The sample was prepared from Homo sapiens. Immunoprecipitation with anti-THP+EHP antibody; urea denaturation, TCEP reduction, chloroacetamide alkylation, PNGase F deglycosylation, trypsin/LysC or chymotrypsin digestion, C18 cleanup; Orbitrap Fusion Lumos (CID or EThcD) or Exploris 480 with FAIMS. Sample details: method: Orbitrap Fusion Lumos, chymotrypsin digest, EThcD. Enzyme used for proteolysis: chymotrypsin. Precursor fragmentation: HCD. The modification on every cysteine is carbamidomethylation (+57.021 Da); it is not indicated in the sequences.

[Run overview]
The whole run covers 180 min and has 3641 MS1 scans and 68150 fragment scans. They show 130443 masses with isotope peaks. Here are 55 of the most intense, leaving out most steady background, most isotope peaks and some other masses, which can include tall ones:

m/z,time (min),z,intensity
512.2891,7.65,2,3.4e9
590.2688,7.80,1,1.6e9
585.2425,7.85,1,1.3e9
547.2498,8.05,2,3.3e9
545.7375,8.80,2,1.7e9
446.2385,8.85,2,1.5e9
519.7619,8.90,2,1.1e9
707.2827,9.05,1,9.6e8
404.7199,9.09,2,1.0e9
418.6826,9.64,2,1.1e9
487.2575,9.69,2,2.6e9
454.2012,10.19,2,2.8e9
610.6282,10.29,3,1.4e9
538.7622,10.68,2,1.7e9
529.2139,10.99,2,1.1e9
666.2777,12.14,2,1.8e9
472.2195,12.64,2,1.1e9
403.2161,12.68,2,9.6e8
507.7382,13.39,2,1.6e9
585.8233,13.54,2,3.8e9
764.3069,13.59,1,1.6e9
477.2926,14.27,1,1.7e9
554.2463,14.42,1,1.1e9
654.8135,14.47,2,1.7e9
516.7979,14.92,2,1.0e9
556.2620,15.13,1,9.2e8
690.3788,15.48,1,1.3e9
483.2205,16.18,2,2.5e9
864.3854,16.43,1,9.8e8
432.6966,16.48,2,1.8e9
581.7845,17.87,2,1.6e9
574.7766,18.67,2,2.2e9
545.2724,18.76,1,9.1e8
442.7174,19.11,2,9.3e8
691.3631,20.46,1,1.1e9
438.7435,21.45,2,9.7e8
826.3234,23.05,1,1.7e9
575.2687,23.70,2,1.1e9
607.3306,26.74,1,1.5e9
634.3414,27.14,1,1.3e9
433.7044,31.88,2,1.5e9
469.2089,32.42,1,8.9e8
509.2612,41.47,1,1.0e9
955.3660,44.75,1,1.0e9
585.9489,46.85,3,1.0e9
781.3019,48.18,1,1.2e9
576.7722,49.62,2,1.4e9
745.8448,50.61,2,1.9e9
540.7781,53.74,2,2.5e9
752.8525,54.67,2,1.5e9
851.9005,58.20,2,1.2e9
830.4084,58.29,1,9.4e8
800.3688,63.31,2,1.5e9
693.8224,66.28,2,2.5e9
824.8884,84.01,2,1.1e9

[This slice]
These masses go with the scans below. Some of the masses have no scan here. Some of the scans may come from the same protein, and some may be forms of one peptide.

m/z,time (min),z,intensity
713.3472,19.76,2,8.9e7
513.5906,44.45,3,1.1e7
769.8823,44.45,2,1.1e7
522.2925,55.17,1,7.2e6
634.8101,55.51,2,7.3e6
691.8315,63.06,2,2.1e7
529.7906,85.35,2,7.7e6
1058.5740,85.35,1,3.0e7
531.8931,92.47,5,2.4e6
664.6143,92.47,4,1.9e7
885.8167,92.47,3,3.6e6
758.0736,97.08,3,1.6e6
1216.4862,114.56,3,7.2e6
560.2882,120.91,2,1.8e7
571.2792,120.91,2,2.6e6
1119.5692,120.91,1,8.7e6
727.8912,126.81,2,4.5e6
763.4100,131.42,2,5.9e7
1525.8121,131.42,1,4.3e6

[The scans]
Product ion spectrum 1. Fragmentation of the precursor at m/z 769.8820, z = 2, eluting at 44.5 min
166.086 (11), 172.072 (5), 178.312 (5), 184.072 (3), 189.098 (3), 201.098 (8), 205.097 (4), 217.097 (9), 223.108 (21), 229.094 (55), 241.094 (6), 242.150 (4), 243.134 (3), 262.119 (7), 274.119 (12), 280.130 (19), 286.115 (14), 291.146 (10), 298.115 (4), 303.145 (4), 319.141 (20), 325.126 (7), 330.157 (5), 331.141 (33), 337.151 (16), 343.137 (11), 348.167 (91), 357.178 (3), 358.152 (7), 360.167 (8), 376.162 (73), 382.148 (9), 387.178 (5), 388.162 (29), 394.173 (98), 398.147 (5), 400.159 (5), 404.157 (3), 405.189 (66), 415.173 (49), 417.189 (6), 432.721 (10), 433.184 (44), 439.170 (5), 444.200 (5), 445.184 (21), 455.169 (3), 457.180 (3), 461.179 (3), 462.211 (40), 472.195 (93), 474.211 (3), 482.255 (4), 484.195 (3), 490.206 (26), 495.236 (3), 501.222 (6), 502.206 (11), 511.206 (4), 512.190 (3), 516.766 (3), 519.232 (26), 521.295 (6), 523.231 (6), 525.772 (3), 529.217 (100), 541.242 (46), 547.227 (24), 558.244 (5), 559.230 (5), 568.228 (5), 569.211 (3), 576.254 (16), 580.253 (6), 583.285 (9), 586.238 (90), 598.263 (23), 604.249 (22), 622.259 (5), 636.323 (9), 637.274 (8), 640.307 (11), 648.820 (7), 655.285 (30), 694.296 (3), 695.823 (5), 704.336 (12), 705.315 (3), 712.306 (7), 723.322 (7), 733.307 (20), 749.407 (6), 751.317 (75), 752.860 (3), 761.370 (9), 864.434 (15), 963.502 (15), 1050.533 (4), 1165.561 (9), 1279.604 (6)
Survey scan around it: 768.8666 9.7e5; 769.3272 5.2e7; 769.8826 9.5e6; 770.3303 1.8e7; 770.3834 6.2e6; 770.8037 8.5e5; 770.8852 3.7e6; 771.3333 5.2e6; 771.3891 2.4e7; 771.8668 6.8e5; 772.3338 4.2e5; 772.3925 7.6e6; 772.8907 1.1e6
Fragment matches:
| m/z | ion |
|---|---|
| 521.295 | b4+ |
| 636.323 | b5+ +D |
| 749.407 | b6+ +L |
| 864.434 | b7+ +D |
| 432.721 | b7++ |
| 963.502 | b8+ +V |
| 482.255 | b8++ |
| 1050.533 | b9+ +S |
| 525.772 | b9++ |
| 1165.561 | b10+ +D |
| 583.285 | b10++ |
| 1279.604 | b11+ +N |
| 640.307 | b11++ |
| 704.336 | b12++ +Q |
| 242.150 | y2-H2O+ |
| 243.134 | y2-NH3+ |
| 357.178 | y3-NH3+ |
| 516.766 | b9-H2O++ |
| 695.823 | b12-NH3++ |
| 761.370 | p-NH3++ |
Putative peptide: RNLHDLDVSDNQL (99%)
From: Vasorin (VASN, Q6EMK4)

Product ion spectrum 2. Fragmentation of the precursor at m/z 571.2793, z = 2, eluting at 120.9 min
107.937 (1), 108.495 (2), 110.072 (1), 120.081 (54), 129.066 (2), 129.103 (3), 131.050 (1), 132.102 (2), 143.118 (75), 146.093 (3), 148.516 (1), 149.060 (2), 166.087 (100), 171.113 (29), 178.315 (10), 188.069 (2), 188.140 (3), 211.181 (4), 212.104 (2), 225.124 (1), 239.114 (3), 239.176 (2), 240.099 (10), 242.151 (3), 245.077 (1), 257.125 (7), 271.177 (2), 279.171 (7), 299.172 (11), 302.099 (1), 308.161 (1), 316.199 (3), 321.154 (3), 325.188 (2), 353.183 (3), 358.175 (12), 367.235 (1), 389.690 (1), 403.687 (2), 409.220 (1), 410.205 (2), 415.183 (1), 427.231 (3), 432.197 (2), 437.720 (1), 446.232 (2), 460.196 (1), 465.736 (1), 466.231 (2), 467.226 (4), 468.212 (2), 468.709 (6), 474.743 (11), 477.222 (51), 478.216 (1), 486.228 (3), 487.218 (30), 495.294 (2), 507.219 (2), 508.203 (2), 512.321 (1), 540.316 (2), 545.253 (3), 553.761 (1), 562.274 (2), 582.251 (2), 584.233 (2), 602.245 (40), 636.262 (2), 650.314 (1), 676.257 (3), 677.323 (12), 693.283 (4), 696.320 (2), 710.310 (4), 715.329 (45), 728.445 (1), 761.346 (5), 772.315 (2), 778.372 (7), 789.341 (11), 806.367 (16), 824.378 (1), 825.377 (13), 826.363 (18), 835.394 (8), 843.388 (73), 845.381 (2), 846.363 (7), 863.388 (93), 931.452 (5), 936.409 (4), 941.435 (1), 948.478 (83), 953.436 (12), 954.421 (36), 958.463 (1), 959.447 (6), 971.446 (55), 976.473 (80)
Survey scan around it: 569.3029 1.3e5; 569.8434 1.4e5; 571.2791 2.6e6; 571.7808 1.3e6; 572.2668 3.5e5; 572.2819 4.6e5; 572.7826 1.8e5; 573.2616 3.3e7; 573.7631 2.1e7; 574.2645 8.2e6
Fragment matches:
| m/z | ion |
|---|---|
| 166.087 | y1+ +F |
| 279.171 | y2+ +L |
| 602.245 | y5+ +D[+21.9819]EG |
| 715.329 | y6+ +L |
| 843.388 | y7+ +Q |
| 971.446 | y8+ +Q |
| 171.113 | b2+ +GL |
| 299.172 | b3+ +Q |
| 427.231 | b4+ +Q |
| 540.316 | b5+ +L |
| 677.323 | b6+ +D[+21.9819] |
| 806.367 | b7+ +E |
| 863.388 | b8+ +G |
| 976.473 | b9+ +L |
| 584.233 | y5-H2O+ |
| 825.377 | y7-H2O+ |
| 826.363 | y7-NH3+ |
| 953.436 | y8-H2O+ |
| 954.421 | y8-NH3+ |
| 409.220 | b4-H2O+ |
| 410.205 | b4-NH3+ |
| 789.341 | b7-NH3+ |
| 845.381 | b8-H2O+ |
| 846.363 | b8-NH3+ |
| 958.463 | b9-H2O+ |
| 959.447 | b9-NH3+ |
| 143.118 | a2+ |
| 271.177 | a3+ |
| 512.321 | a5+ |
| 778.372 | a7+ |
| 835.394 | a8+ |
| 948.478 | a9+ |
| 562.274 | p-H2O++ |
| 242.151 | int. LQ |
| 257.125 | int. QQ |
| 507.219 | int. QQLD[+21.9819] |
| 508.203 | int. QLD[+21.9819]E |
| 120.081 | imm. F |
Putative peptide: GLQQLDEGLF with a sodium ion in place of a proton (+21.982 Da); the site is not settled (90%)
From: Vasorin (VASN, Q6EMK4)

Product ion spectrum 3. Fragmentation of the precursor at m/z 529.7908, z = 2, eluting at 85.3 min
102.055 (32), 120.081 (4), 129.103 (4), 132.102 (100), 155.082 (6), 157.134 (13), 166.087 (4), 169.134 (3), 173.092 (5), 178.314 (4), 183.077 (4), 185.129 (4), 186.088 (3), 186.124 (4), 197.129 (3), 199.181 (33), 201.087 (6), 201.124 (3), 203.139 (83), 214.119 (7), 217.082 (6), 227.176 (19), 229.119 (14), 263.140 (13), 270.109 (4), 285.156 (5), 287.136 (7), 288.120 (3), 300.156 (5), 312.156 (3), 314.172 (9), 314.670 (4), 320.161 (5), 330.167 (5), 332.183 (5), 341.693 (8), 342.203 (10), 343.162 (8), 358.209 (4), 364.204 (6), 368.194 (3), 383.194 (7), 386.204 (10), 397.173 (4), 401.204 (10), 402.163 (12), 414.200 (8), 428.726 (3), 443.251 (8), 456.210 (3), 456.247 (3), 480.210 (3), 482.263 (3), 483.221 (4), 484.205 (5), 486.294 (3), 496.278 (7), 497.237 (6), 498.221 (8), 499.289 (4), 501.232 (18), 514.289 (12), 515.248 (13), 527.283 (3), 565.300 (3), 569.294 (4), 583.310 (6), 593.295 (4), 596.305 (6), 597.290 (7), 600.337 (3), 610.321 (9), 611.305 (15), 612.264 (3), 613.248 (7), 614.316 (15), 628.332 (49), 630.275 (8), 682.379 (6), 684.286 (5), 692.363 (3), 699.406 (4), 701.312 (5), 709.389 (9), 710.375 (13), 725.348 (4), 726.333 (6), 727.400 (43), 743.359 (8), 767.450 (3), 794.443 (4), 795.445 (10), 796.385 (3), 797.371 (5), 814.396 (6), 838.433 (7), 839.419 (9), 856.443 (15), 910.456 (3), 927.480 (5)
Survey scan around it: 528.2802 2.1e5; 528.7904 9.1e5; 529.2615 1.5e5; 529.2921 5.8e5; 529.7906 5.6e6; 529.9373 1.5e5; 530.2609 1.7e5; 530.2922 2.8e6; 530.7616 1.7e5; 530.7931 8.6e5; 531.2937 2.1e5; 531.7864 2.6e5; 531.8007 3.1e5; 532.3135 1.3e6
Fragment matches:
| m/z | ion |
|---|---|
| 132.102 | y1+ +L |
| 203.139 | y2+ +A |
| 332.183 | y3+ +E |
| 227.176 | b2+ +IL |
| 342.203 | b3+ +D |
| 443.251 | b4+ +T |
| 514.289 | b5+ +A |
| 628.332 | b6+ +N |
| 727.400 | b7+ +V |
| 856.443 | b8+ +E |
| 927.480 | b9+ +A |
| 185.129 | y2-H2O+ |
| 314.172 | y3-H2O+ |
| 527.283 | y5-H2O+ |
| 814.396 | y8-H2O+ |
| 496.278 | b5-H2O+ |
| 610.321 | b6-H2O+ |
| 611.305 | b6-NH3+ |
| 709.389 | b7-H2O+ |
| 710.375 | b7-NH3+ |
| 838.433 | b8-H2O+ |
| 839.419 | b8-NH3+ |
| 910.456 | b9-NH3+ |
| 199.181 | a2+ |
| 486.294 | a5+ |
| 600.337 | a6+ |
| 699.406 | a7+ |
| 155.082 | int. TA-H2O |
| 173.092 | int. TA |
| 183.077 | int. EA-H2O |
| 186.088 | int. AN |
| 186.124 | int. NV-CO |
| 201.087 | int. EA |
| 201.124 | int. LD-CO |
| 214.119 | int. NV |
| 217.082 | int. DT |
| 229.119 | int. LD |
| 270.109 | int. DTA-H2O |
| 285.156 | int. ANV |
| 287.136 | int. TAN |
| 288.120 | int. DTA |
| 300.156 | int. VEA |
| 312.156 | int. LDT-H2O |
| 330.167 | int. LDT |
| 343.162 | int. NVE |
| 386.204 | int. TANV |
| 401.204 | int. LDTA |
| 402.163 | int. DTAN |
| 414.200 | int. ANVE |
| 102.055 | imm. E |
Putative peptide: ILDTANVEAL (99%)
From: Vasorin (VASN, Q6EMK4)

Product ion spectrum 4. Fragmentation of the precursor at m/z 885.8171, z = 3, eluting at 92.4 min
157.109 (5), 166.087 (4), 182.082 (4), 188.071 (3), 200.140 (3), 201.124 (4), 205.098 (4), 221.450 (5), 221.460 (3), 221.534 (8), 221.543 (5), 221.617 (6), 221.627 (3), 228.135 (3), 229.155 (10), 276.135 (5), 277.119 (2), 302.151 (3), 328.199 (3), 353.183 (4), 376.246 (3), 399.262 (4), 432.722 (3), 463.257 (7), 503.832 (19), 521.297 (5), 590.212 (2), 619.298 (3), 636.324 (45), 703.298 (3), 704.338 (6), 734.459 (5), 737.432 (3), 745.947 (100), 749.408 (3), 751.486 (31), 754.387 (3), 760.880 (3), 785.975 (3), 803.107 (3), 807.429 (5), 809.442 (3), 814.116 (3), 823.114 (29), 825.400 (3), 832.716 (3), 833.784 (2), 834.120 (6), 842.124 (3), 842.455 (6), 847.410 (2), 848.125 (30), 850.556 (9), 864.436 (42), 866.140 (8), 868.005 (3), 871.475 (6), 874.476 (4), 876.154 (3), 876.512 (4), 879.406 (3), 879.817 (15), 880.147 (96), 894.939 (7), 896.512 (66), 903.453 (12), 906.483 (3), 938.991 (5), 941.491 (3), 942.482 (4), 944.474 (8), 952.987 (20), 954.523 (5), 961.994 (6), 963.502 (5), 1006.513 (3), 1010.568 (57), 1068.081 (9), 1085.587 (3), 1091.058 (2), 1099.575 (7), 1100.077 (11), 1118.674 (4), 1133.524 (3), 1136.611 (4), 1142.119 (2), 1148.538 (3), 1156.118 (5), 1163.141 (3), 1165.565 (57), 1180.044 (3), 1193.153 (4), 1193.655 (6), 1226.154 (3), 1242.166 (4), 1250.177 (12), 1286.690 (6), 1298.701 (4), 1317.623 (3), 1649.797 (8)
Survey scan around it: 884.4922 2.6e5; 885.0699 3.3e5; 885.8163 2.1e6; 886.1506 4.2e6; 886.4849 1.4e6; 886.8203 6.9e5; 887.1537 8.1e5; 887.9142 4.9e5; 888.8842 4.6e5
Relative to scan 1, the neutral mass is about 1116.68 Da heavier. Shared peaks include scan 1's b4+, b5+, b6+, b7+, b7++, b8+, b10+ and b12++.
Fragment matches:
| m/z | ion |
|---|---|
| 751.486 | y7+ |
| 376.246 | y7++ |
| 850.556 | y8+ +V |
| 503.832 | y9++ +R |
| 745.947 | y13++ |
| 896.512 | y16++ +VSD |
| 1010.568 | y18++ +LD |
| 1068.081 | y19++ +D |
| 1136.611 | y20++ +H |
| 1193.153 | y21++ +L |
| 1250.177 | y22++ +N |
| 833.784 | y22+++ |
| 521.297 | b4+ |
| 636.324 | b5+ +D |
| 749.408 | b6+ +L |
| 864.436 | b7+ +D |
| 432.722 | b7++ |
| 963.502 | b8+ +V |
| 1165.565 | b10+ +SD |
| 704.338 | b12++ +NQ |
| 760.880 | b13++ +L |
| 1649.797 | b14+ +E |
| 825.400 | b14++ |
| 903.453 | b15++ +R |
| 952.987 | b16++ +V |
| 1099.575 | b19++ +PPV |
| 1156.118 | b20++ +I |
| 328.199 | y3-NH3+ |
| 734.459 | y7-NH3+ |
| 1118.674 | y10-NH3+ |
| 737.432 | y13-NH3++ |
| 619.298 | b5-NH3+ |
| 847.410 | b7-NH3+ |
| 1148.538 | b10-NH3+ |
| 894.939 | b15-NH3++ |
| 944.474 | b16-NH3++ |
| 1091.058 | b19-NH3++ |
| 879.817 | p-H2O+++ |
| 880.147 | p-NH3+++ |
| 200.140 | int. NL-CO |
| 228.135 | int. NL |
| 834.120 | y22+++ 13C |
| 1100.077 | b19++ 13C |
| 1193.655 | y21++ 13C |
Putative peptide: RNLHDLDVSDNQLERVPPVIRGL (99%)
From: Vasorin (VASN, Q6EMK4)

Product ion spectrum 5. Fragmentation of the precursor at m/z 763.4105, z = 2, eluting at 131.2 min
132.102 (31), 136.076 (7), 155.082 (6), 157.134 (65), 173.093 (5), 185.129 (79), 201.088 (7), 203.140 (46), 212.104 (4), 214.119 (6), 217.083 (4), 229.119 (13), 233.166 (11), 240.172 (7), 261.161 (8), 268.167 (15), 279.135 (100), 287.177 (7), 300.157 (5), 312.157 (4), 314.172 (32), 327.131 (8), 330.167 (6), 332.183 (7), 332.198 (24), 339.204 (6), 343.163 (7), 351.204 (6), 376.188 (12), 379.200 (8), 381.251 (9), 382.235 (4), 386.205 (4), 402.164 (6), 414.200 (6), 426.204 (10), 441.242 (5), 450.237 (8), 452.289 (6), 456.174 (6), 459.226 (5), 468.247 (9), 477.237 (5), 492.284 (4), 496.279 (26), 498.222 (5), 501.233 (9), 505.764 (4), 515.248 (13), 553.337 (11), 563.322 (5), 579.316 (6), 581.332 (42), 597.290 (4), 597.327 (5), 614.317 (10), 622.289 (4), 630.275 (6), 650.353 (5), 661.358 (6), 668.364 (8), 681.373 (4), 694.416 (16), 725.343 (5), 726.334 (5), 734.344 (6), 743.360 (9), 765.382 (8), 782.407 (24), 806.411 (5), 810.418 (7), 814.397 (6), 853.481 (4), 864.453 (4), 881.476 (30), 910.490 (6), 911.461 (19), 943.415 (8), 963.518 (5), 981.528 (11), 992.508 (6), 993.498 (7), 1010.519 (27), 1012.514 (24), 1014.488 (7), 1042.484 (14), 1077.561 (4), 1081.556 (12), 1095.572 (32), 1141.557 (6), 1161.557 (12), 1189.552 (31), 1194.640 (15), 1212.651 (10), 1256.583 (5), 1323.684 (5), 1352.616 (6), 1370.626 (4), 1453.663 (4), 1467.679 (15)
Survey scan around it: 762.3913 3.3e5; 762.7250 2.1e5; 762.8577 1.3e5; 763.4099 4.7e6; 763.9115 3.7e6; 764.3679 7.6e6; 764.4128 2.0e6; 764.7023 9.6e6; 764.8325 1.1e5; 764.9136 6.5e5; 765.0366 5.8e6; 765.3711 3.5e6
Compared with scan 3, the neutral mass is about 467.24 Da heavier. Recurring here: that scan's y1+, y2+ and y3+. Shifted by that mass: that scan's b2+ to 694.416 (b7+ here), b4+ to 910.490 (b9+ here), b5+ to 981.528 (b10+ here), b6+ to 1095.572 (b11+ here), b7+ to 1194.640 (b12+ here).
Fragment matches:
| m/z | ion |
|---|---|
| 132.102 | y1+ +L |
| 203.140 | y2+ +A |
| 332.183 | y3+ +E |
| 1212.651 | y12+ |
| 185.129 | b2+ +AL |
| 314.172 | b3+ +E |
| 468.247 | b5+ +PG |
| 581.332 | b6+ +I |
| 694.416 | b7+ +L |
| 910.490 | b9+ +DT |
| 981.528 | b10+ +A |
| 1095.572 | b11+ +N |
| 1194.640 | b12+ +V |
| 1323.684 | b13+ +E |
| 814.397 | y8-H2O+ |
| 450.237 | b5-H2O+ |
| 563.322 | b6-H2O+ |
| 963.518 | b10-H2O+ |
| 1077.561 | b11-H2O+ |
| 157.134 | a2+ |
| 553.337 | a6+ |
| 268.167 | int. PGI |
| 300.157 | int. VEA |
| 312.157 | int. LDT-H2O |
| 330.167 | int. LDT |
| 343.163 | int. NVE |
| 381.251 | int. PGIL |
| 386.205 | int. TANV |
| 402.164 | int. DTAN |
| 414.200 | int. ANVE |
| 496.279 | int. PGILD |
| 597.327 | int. PGILDT |
Putative peptide: ALEPGILDTANVEAL (99%)
From: Vasorin (VASN, Q6EMK4)

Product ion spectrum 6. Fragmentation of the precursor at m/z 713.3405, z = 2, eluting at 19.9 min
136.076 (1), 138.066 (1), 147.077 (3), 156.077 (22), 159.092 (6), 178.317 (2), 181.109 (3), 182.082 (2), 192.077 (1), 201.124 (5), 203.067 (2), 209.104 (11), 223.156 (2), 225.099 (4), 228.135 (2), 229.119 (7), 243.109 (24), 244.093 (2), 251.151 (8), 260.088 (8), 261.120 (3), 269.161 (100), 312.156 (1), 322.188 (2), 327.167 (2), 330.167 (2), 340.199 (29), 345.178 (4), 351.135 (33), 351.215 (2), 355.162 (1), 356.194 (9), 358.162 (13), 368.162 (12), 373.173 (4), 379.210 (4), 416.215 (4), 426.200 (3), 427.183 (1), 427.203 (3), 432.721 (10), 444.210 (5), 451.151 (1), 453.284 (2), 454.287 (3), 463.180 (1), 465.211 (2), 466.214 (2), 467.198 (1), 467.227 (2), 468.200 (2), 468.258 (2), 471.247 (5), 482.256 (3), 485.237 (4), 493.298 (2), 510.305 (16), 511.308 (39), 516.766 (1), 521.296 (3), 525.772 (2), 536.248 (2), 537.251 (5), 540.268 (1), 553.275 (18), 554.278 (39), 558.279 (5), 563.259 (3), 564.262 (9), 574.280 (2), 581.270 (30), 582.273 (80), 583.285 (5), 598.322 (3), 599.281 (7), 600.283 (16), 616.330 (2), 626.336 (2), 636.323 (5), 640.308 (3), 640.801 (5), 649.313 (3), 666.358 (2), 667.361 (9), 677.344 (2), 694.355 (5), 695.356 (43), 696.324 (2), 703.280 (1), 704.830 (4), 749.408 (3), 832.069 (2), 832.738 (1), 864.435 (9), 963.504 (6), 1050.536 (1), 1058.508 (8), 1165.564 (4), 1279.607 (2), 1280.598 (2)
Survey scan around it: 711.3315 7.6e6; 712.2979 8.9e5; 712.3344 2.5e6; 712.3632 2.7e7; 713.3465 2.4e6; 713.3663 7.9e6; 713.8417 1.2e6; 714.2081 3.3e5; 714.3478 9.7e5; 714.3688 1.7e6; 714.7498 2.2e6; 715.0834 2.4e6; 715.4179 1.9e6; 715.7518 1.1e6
Relative to scan 1, this peptide measures about 113.08 Da lighter. Recurring here: scan 1's b8+, b8++, b9+, b9++, b10+, b10++, b11+ and b11++.
Fragment matches:
| m/z | ion |
|---|---|
| 147.077 | y1+ +Q |
| 261.120 | y2+ +N |
| 463.180 | y4+ +SD |
| 521.296 | b4+ |
| 636.323 | b5+ +D |
| 749.408 | b6+ +L |
| 864.435 | b7+ +D |
| 432.721 | b7++ |
| 963.504 | b8+ +V |
| 482.256 | b8++ |
| 1050.536 | b9+ +S |
| 525.772 | b9++ |
| 1165.564 | b10+ +D |
| 583.285 | b10++ |
| 1279.607 | b11+ +N |
| 640.308 | b11++ |
| 243.109 | y2-H2O+ |
| 244.093 | y2-NH3+ |
| 516.766 | b9-H2O++ |
| 574.280 | b10-H2O++ |
| 493.298 | a4+ |
| 704.830 | p-NH3++ |
Putative peptide: RNLHDLDVSDNQ (90%)
From: Vasorin (VASN, Q6EMK4)

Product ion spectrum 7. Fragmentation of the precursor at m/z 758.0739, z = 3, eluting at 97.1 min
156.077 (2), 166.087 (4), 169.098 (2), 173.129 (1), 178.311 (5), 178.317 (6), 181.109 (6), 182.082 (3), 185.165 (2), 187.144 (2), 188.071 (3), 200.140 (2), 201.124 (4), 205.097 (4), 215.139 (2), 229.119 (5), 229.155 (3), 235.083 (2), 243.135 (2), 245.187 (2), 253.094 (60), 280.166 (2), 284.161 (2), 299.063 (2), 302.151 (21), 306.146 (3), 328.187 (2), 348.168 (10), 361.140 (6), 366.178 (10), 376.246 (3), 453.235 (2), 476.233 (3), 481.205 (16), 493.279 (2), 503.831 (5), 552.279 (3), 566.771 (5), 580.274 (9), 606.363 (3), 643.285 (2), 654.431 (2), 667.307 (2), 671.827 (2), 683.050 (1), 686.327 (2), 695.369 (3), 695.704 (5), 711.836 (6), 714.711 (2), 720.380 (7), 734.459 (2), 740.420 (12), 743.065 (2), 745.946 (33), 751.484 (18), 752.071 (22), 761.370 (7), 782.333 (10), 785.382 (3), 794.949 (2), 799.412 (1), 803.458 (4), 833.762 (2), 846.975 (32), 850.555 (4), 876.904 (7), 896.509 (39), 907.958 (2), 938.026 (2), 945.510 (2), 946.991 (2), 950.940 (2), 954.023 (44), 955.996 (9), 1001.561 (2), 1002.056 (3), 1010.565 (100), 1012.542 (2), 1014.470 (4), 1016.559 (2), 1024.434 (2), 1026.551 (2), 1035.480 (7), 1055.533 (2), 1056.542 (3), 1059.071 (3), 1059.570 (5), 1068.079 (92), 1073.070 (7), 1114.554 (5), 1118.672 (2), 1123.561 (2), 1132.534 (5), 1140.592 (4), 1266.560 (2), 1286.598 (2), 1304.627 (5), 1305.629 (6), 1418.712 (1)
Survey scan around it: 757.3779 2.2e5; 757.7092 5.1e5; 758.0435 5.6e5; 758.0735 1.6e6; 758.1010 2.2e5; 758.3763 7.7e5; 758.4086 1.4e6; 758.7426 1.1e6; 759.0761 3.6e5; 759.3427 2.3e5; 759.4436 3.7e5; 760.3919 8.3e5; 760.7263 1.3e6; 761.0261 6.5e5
Against scan 4, the neutral mass is about 383.23 Da lighter. The peaks in common include scan 4's y7+, y7++, y8+, y9++, y13++, y16++, y18++ and y19++. Moved by the same mass: that scan's b5+ to 253.094 (b2+ here), b6+ to 366.178 (b3+ here), b7+ to 481.205 (b4+ here), b8+ to 580.274 (b5+ here), b10+ to 782.333 (b7+ here).
Fragment matches:
| m/z | ion |
|---|---|
| 654.431 | y6+ |
| 751.484 | y7+ +P |
| 376.246 | y7++ |
| 850.555 | y8+ +V |
| 503.831 | y9++ +R |
| 745.946 | y13++ |
| 803.458 | y14++ +D |
| 846.975 | y15++ +S |
| 896.509 | y16++ +V |
| 954.023 | y17++ +D |
| 1010.565 | y18++ +L |
| 1068.079 | y19++ +D |
| 253.094 | b2+ +HD |
| 366.178 | b3+ +L |
| 481.205 | b4+ +D |
| 580.274 | b5+ +V |
| 667.307 | b6+ +S |
| 782.333 | b7+ +D |
| 1024.434 | b9+ +NQ |
| 1266.560 | b11+ +LE |
| 711.836 | b12++ +R |
| 761.370 | b13++ +V |
| 907.958 | b16++ +PPV |
| 734.459 | y7-NH3+ |
| 1118.672 | y10-NH3+ |
| 794.949 | y14-NH3++ |
| 945.510 | y17-NH3++ |
| 1001.561 | y18-H2O++ |
| 1002.056 | y18-NH3++ |
| 1059.071 | y19-H2O++ |
| 1059.570 | y19-NH3++ |
| 235.083 | b2-H2O+ |
| 348.168 | b3-H2O+ |
| 552.279 | a5+ |
| 752.071 | p-H2O+++ |
| 201.124 | int. DL-CO |
| 215.139 | int. LE-CO |
| 229.119 | int. DL |
| 243.135 | int. LE |
| 328.187 | int. LDV |
Putative peptide: HDLDVSDNQLERVPPVIRGL (99%)
From: Vasorin (VASN, Q6EMK4)

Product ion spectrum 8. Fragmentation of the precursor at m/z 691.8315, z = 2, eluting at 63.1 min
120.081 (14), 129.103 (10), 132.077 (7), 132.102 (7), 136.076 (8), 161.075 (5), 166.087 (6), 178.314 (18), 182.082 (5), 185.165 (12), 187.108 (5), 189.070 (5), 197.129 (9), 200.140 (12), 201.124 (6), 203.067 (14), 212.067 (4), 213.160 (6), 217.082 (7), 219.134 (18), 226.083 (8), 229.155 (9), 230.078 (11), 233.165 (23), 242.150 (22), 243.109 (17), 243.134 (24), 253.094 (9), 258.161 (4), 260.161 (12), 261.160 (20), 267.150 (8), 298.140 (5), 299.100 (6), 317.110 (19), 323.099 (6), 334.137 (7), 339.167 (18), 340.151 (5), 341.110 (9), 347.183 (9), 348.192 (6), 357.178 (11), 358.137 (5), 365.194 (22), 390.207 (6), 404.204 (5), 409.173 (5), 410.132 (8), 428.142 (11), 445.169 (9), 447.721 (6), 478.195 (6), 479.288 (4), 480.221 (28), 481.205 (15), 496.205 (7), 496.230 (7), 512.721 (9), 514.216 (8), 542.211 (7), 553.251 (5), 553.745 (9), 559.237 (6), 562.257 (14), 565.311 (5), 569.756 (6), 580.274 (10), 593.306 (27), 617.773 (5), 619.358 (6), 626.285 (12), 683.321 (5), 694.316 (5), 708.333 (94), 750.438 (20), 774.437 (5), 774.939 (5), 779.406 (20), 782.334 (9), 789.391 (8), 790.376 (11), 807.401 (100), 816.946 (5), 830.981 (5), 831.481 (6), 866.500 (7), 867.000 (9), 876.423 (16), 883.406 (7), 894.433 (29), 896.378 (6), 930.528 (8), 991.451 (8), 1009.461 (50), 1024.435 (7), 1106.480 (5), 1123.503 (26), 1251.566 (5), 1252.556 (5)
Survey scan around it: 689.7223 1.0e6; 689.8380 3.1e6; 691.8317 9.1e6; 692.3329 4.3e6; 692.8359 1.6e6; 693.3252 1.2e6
Compared with scan 1, the neutral mass is about 156.10 Da lighter. Moved by the same mass: that scan's b4+ to 365.194 (b3+ here), b5+ to 480.221 (b4+ here), b6+ to 593.306 (b5+ here), b7+ to 708.333 (b6+ here), b8+ to 807.401 (b7+ here).
Fragment matches:
| m/z | ion |
|---|---|
| 132.102 | y1+ +L |
| 260.161 | y2+ +Q |
| 365.194 | b3+ +NLH |
| 480.221 | b4+ +D |
| 593.306 | b5+ +L |
| 708.333 | b6+ +D |
| 807.401 | b7+ +V |
| 404.204 | b7++ |
| 894.433 | b8+ +S |
| 447.721 | b8++ |
| 1009.461 | b9+ +D |
| 1123.503 | b10+ +N |
| 562.257 | b10++ |
| 1251.566 | b11+ +Q |
| 626.285 | b11++ |
| 242.150 | y2-H2O+ |
| 243.134 | y2-NH3+ |
| 357.178 | y3-NH3+ |
| 559.237 | y5-NH3+ |
| 569.756 | y10-NH3++ |
| 347.183 | b3-H2O+ |
| 789.391 | b7-H2O+ |
| 790.376 | b7-NH3+ |
| 876.423 | b8-H2O+ |
| 991.451 | b9-H2O+ |
| 496.230 | b9-H2O++ |
| 1106.480 | b10-NH3+ |
| 553.251 | b10-H2O++ |
| 553.745 | b10-NH3++ |
| 617.773 | b11-NH3++ |
| 200.140 | a2+ |
| 565.311 | a5+ |
| 779.406 | a7+ |
| 683.321 | p-NH3++ |
| 187.108 | int. VS |
| 203.067 | int. SD |
| 230.078 | int. DN |
| 243.109 | int. NQ |
| 253.094 | int. HD |
| 299.100 | int. SDN-H2O |
| 317.110 | int. SDN |
| 358.137 | int. DNQ |
| 445.169 | int. SDNQ |
| 481.205 | int. HDLD |
Putative peptide: NLHDLDVSDNQL (99%)
From: Vasorin (VASN, Q6EMK4)

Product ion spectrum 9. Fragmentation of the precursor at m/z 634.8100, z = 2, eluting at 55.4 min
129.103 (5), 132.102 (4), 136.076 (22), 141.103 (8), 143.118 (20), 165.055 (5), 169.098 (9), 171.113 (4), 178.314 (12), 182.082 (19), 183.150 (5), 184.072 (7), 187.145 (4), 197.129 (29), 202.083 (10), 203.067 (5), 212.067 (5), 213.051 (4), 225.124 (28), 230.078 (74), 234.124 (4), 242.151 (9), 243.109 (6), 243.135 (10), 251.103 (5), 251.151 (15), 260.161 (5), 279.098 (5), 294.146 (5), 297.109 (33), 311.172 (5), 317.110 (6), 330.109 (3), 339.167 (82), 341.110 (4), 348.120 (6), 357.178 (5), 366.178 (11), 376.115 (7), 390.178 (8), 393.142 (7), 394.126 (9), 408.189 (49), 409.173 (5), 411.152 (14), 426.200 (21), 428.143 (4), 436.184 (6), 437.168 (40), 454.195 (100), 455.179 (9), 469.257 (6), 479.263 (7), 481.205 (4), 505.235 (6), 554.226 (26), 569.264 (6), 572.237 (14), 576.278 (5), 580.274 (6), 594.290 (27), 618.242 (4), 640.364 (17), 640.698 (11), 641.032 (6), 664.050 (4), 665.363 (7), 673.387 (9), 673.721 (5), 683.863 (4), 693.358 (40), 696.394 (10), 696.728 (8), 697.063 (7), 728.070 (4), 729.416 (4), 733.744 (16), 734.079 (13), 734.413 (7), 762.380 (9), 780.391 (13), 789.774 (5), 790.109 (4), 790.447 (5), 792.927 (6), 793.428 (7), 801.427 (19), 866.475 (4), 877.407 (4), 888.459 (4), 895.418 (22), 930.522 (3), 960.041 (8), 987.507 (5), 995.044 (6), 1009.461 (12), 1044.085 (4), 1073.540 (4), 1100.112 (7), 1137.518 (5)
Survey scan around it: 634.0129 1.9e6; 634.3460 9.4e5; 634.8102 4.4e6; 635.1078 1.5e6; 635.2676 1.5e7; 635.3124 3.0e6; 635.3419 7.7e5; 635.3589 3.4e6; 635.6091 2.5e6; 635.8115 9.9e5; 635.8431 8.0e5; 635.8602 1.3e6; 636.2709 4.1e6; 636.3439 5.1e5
Compared with scan 8, the neutral mass is about 114.04 Da lighter. Shared peaks include scan 8's y1+ and y2+. Moved by the same mass: scan 8's b3+ to 251.151 (b2+ here), b4+ to 366.178 (b3+ here), b5+ to 479.263 (b4+ here), b6+ to 594.290 (b5+ here), b7+ to 693.358 (b6+ here).
Fragment matches:
| m/z | ion |
|---|---|
| 132.102 | y1+ +L |
| 260.161 | y2+ +Q |
| 251.151 | b2+ +LH |
| 366.178 | b3+ +D |
| 479.263 | b4+ +L |
| 594.290 | b5+ +D |
| 693.358 | b6+ +V |
| 780.391 | b7+ +S |
| 895.418 | b8+ +D |
| 1009.461 | b9+ +N |
| 505.235 | b9++ |
| 1137.518 | b10+ +Q |
| 569.264 | b10++ |
| 242.151 | y2-H2O+ |
| 243.135 | y2-NH3+ |
| 357.178 | y3-NH3+ |
| 576.278 | b5-H2O+ |
| 762.380 | b7-H2O+ |
| 877.407 | b8-H2O+ |
| 665.363 | a6+ |
Putative peptide: LHDLDVSDNQL (99%)
From: Vasorin (VASN, Q6EMK4)

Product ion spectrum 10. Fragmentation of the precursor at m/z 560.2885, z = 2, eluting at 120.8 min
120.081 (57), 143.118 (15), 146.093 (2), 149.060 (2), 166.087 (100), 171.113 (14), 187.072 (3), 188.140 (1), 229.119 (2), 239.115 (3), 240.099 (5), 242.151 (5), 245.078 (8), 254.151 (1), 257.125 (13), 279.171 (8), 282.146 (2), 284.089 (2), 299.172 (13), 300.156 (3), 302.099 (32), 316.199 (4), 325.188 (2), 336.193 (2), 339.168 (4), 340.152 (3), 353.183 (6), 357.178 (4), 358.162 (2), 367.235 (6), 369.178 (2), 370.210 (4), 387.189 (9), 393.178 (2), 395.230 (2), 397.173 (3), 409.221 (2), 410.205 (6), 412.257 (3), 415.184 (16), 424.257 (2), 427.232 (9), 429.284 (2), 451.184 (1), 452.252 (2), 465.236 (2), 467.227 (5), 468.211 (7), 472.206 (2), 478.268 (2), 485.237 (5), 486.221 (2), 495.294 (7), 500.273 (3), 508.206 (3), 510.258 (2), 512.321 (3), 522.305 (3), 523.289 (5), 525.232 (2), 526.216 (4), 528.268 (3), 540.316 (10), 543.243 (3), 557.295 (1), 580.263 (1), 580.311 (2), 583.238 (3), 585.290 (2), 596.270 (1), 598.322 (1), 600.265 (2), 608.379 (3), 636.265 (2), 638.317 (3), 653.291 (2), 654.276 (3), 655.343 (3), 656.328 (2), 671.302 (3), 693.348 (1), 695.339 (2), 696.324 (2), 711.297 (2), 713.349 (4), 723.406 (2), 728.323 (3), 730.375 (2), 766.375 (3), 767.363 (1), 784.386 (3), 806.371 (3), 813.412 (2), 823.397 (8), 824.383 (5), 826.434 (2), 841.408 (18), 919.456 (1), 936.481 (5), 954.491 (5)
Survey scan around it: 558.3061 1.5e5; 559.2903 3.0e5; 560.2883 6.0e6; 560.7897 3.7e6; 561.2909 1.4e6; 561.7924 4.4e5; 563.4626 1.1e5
Compared with scan 2, the neutral mass is about 21.98 Da lighter. Recurring here: that scan's b2+, b3+, b4+, b5+, y1+ and y2+. Shifted by that mass: that scan's b6+ to 655.343, b7+ to 784.386, b8+ to 841.408, b9+ to 954.491, y5+ to 580.263.
Fragment matches:
| m/z | ion |
|---|---|
| 166.087 | y1+ +F |
| 279.171 | y2+ +L |
| 336.193 | y3+ +G |
| 465.236 | y4+ +E |
| 580.263 | y5+ +D |
| 693.348 | y6+ +L |
| 171.113 | b2+ +GL |
| 299.172 | b3+ +Q |
| 427.232 | b4+ +Q |
| 540.316 | b5+ +L |
| 655.343 | b6+ +D |
| 784.386 | b7+ +E |
| 841.408 | b8+ +G |
| 954.491 | b9+ +L |
| 282.146 | b3-NH3+ |
| 409.221 | b4-H2O+ |
| 410.205 | b4-NH3+ |
| 522.305 | b5-H2O+ |
| 523.289 | b5-NH3+ |
| 638.317 | b6-NH3+ |
| 766.375 | b7-H2O+ |
| 767.363 | b7-NH3+ |
| 823.397 | b8-H2O+ |
| 824.383 | b8-NH3+ |
| 936.481 | b9-H2O+ |
| 143.118 | a2+ |
| 512.321 | a5+ |
| 813.412 | a8+ |
| 187.072 | int. EG |
| 229.119 | int. LD |
| 242.151 | int. LQ |
| 245.078 | int. DE |
| 257.125 | int. QQ |
| 284.089 | int. DEG-H2O |
| 300.156 | int. EGL |
| 302.099 | int. DEG |
| 340.152 | int. LDE-H2O |
| 357.178 | int. QLD |
| 358.162 | int. LDE |
| 370.210 | int. LQQ |
| 415.184 | int. LDEG |
| 485.237 | int. QQLD |
| 486.221 | int. QLDE |
| 120.081 | imm. F |
Putative peptide: GLQQLDEGLF (99%)
From: Vasorin (VASN, Q6EMK4)

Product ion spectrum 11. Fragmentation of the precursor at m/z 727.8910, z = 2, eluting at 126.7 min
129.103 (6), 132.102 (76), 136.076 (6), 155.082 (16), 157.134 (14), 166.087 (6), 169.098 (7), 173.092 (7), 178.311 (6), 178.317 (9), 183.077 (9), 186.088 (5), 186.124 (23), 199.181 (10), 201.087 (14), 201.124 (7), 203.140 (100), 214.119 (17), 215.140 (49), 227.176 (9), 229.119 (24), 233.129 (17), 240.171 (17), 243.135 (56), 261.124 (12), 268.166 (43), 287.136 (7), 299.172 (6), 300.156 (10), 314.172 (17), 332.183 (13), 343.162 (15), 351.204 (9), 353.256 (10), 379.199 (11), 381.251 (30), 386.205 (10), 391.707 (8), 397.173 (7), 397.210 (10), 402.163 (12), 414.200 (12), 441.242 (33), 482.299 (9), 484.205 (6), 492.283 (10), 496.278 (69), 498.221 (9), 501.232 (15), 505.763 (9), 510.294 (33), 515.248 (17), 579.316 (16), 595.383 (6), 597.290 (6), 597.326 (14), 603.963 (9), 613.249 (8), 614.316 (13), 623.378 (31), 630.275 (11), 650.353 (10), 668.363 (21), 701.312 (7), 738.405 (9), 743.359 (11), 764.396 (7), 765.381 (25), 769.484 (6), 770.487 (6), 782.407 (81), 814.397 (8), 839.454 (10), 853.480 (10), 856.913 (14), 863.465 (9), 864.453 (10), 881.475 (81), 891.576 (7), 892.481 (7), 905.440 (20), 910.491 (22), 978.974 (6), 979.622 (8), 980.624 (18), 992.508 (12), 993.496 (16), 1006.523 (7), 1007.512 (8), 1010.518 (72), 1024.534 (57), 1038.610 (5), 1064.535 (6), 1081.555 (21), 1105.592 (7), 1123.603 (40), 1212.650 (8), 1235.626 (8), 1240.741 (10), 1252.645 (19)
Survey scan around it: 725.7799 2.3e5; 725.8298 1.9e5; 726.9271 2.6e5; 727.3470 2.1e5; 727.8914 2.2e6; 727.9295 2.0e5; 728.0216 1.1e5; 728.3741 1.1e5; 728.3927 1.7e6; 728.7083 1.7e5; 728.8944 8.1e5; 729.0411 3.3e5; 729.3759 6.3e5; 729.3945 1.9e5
Relative to scan 5, the neutral mass is about 71.04 Da lighter. The peaks in common include scan 5's y1+, y2+, y3+ and y12+. Shifted by that mass: that scan's b3+ to 243.135 (b2+ here), b5+ to 397.210 (b4+ here), b6+ to 510.294 (b5+ here), b7+ to 623.378 (b6+ here), b9+ to 839.454 (b8+ here).
Fragment matches:
| m/z | ion |
|---|---|
| 132.102 | y1+ +L |
| 203.140 | y2+ +A |
| 332.183 | y3+ +E |
| 1212.650 | y12+ |
| 243.135 | b2+ +LE |
| 397.210 | b4+ +PG |
| 510.294 | b5+ +I |
| 623.378 | b6+ +L |
| 738.405 | b7+ +D |
| 839.454 | b8+ +T |
| 910.491 | b9+ +A |
| 1024.534 | b10+ +N |
| 1123.603 | b11+ +V |
| 1252.645 | b12+ +E |
| 314.172 | y3-H2O+ |
| 814.397 | y8-H2O+ |
| 379.199 | b4-H2O+ |
| 492.283 | b5-H2O+ |
| 892.481 | b9-H2O+ |
| 1006.523 | b10-H2O+ |
| 1007.512 | b10-NH3+ |
| 1105.592 | b11-H2O+ |
| 1235.626 | b12-NH3+ |
| 215.140 | a2+ |
| 482.299 | a5+ |
| 595.383 | a6+ |
| 268.166 | int. PGI |
| 287.136 | int. TAN |
| 300.156 | int. VEA |
| 343.162 | int. NVE |
| 381.251 | int. PGIL |
| 386.205 | int. TANV |
| 402.163 | int. DTAN |
| 414.200 | int. ANVE |
| 496.278 | int. PGILD |
| 597.326 | int. PGILDT |
Putative peptide: LEPGILDTANVEAL (99%)
From: Vasorin (VASN, Q6EMK4)

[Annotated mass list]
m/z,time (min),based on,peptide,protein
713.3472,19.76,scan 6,RNLHDLDVSDNQ,VASN
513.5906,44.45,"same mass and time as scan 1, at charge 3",RNLHDLDVSDNQL,VASN
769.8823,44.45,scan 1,RNLHDLDVSDNQL,VASN
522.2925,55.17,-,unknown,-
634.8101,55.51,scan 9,LHDLDVSDNQL,VASN
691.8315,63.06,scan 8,NLHDLDVSDNQL,VASN
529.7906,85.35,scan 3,ILDTANVEAL,VASN
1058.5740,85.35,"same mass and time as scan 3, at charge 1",ILDTANVEAL,VASN
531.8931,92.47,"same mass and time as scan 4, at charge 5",RNLHDLDVSDNQLERVPPVIRGL,VASN
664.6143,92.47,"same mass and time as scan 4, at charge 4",RNLHDLDVSDNQLERVPPVIRGL,VASN
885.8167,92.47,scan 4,RNLHDLDVSDNQLERVPPVIRGL,VASN
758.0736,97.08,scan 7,HDLDVSDNQLERVPPVIRGL,VASN
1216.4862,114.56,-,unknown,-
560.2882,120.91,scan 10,GLQQLDEGLF,VASN
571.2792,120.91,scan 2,GLQQLDEGLF with a sodium ion in place of a proton (+21.982 Da); the site is not settled,VASN
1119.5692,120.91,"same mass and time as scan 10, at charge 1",GLQQLDEGLF,VASN
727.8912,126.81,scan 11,LEPGILDTANVEAL,VASN
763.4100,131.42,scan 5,ALEPGILDTANVEAL,VASN
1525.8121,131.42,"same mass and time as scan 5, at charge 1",ALEPGILDTANVEAL,VASN

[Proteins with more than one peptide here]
- Scans 1, 2, 3, 4, 5, 6, 7, 8, 9, 10 and 11: 10 peptides of Vasorin (VASN, Q6EMK4). These scans cover residues 183-197, 203-212 and 216-238 of its 673 residues.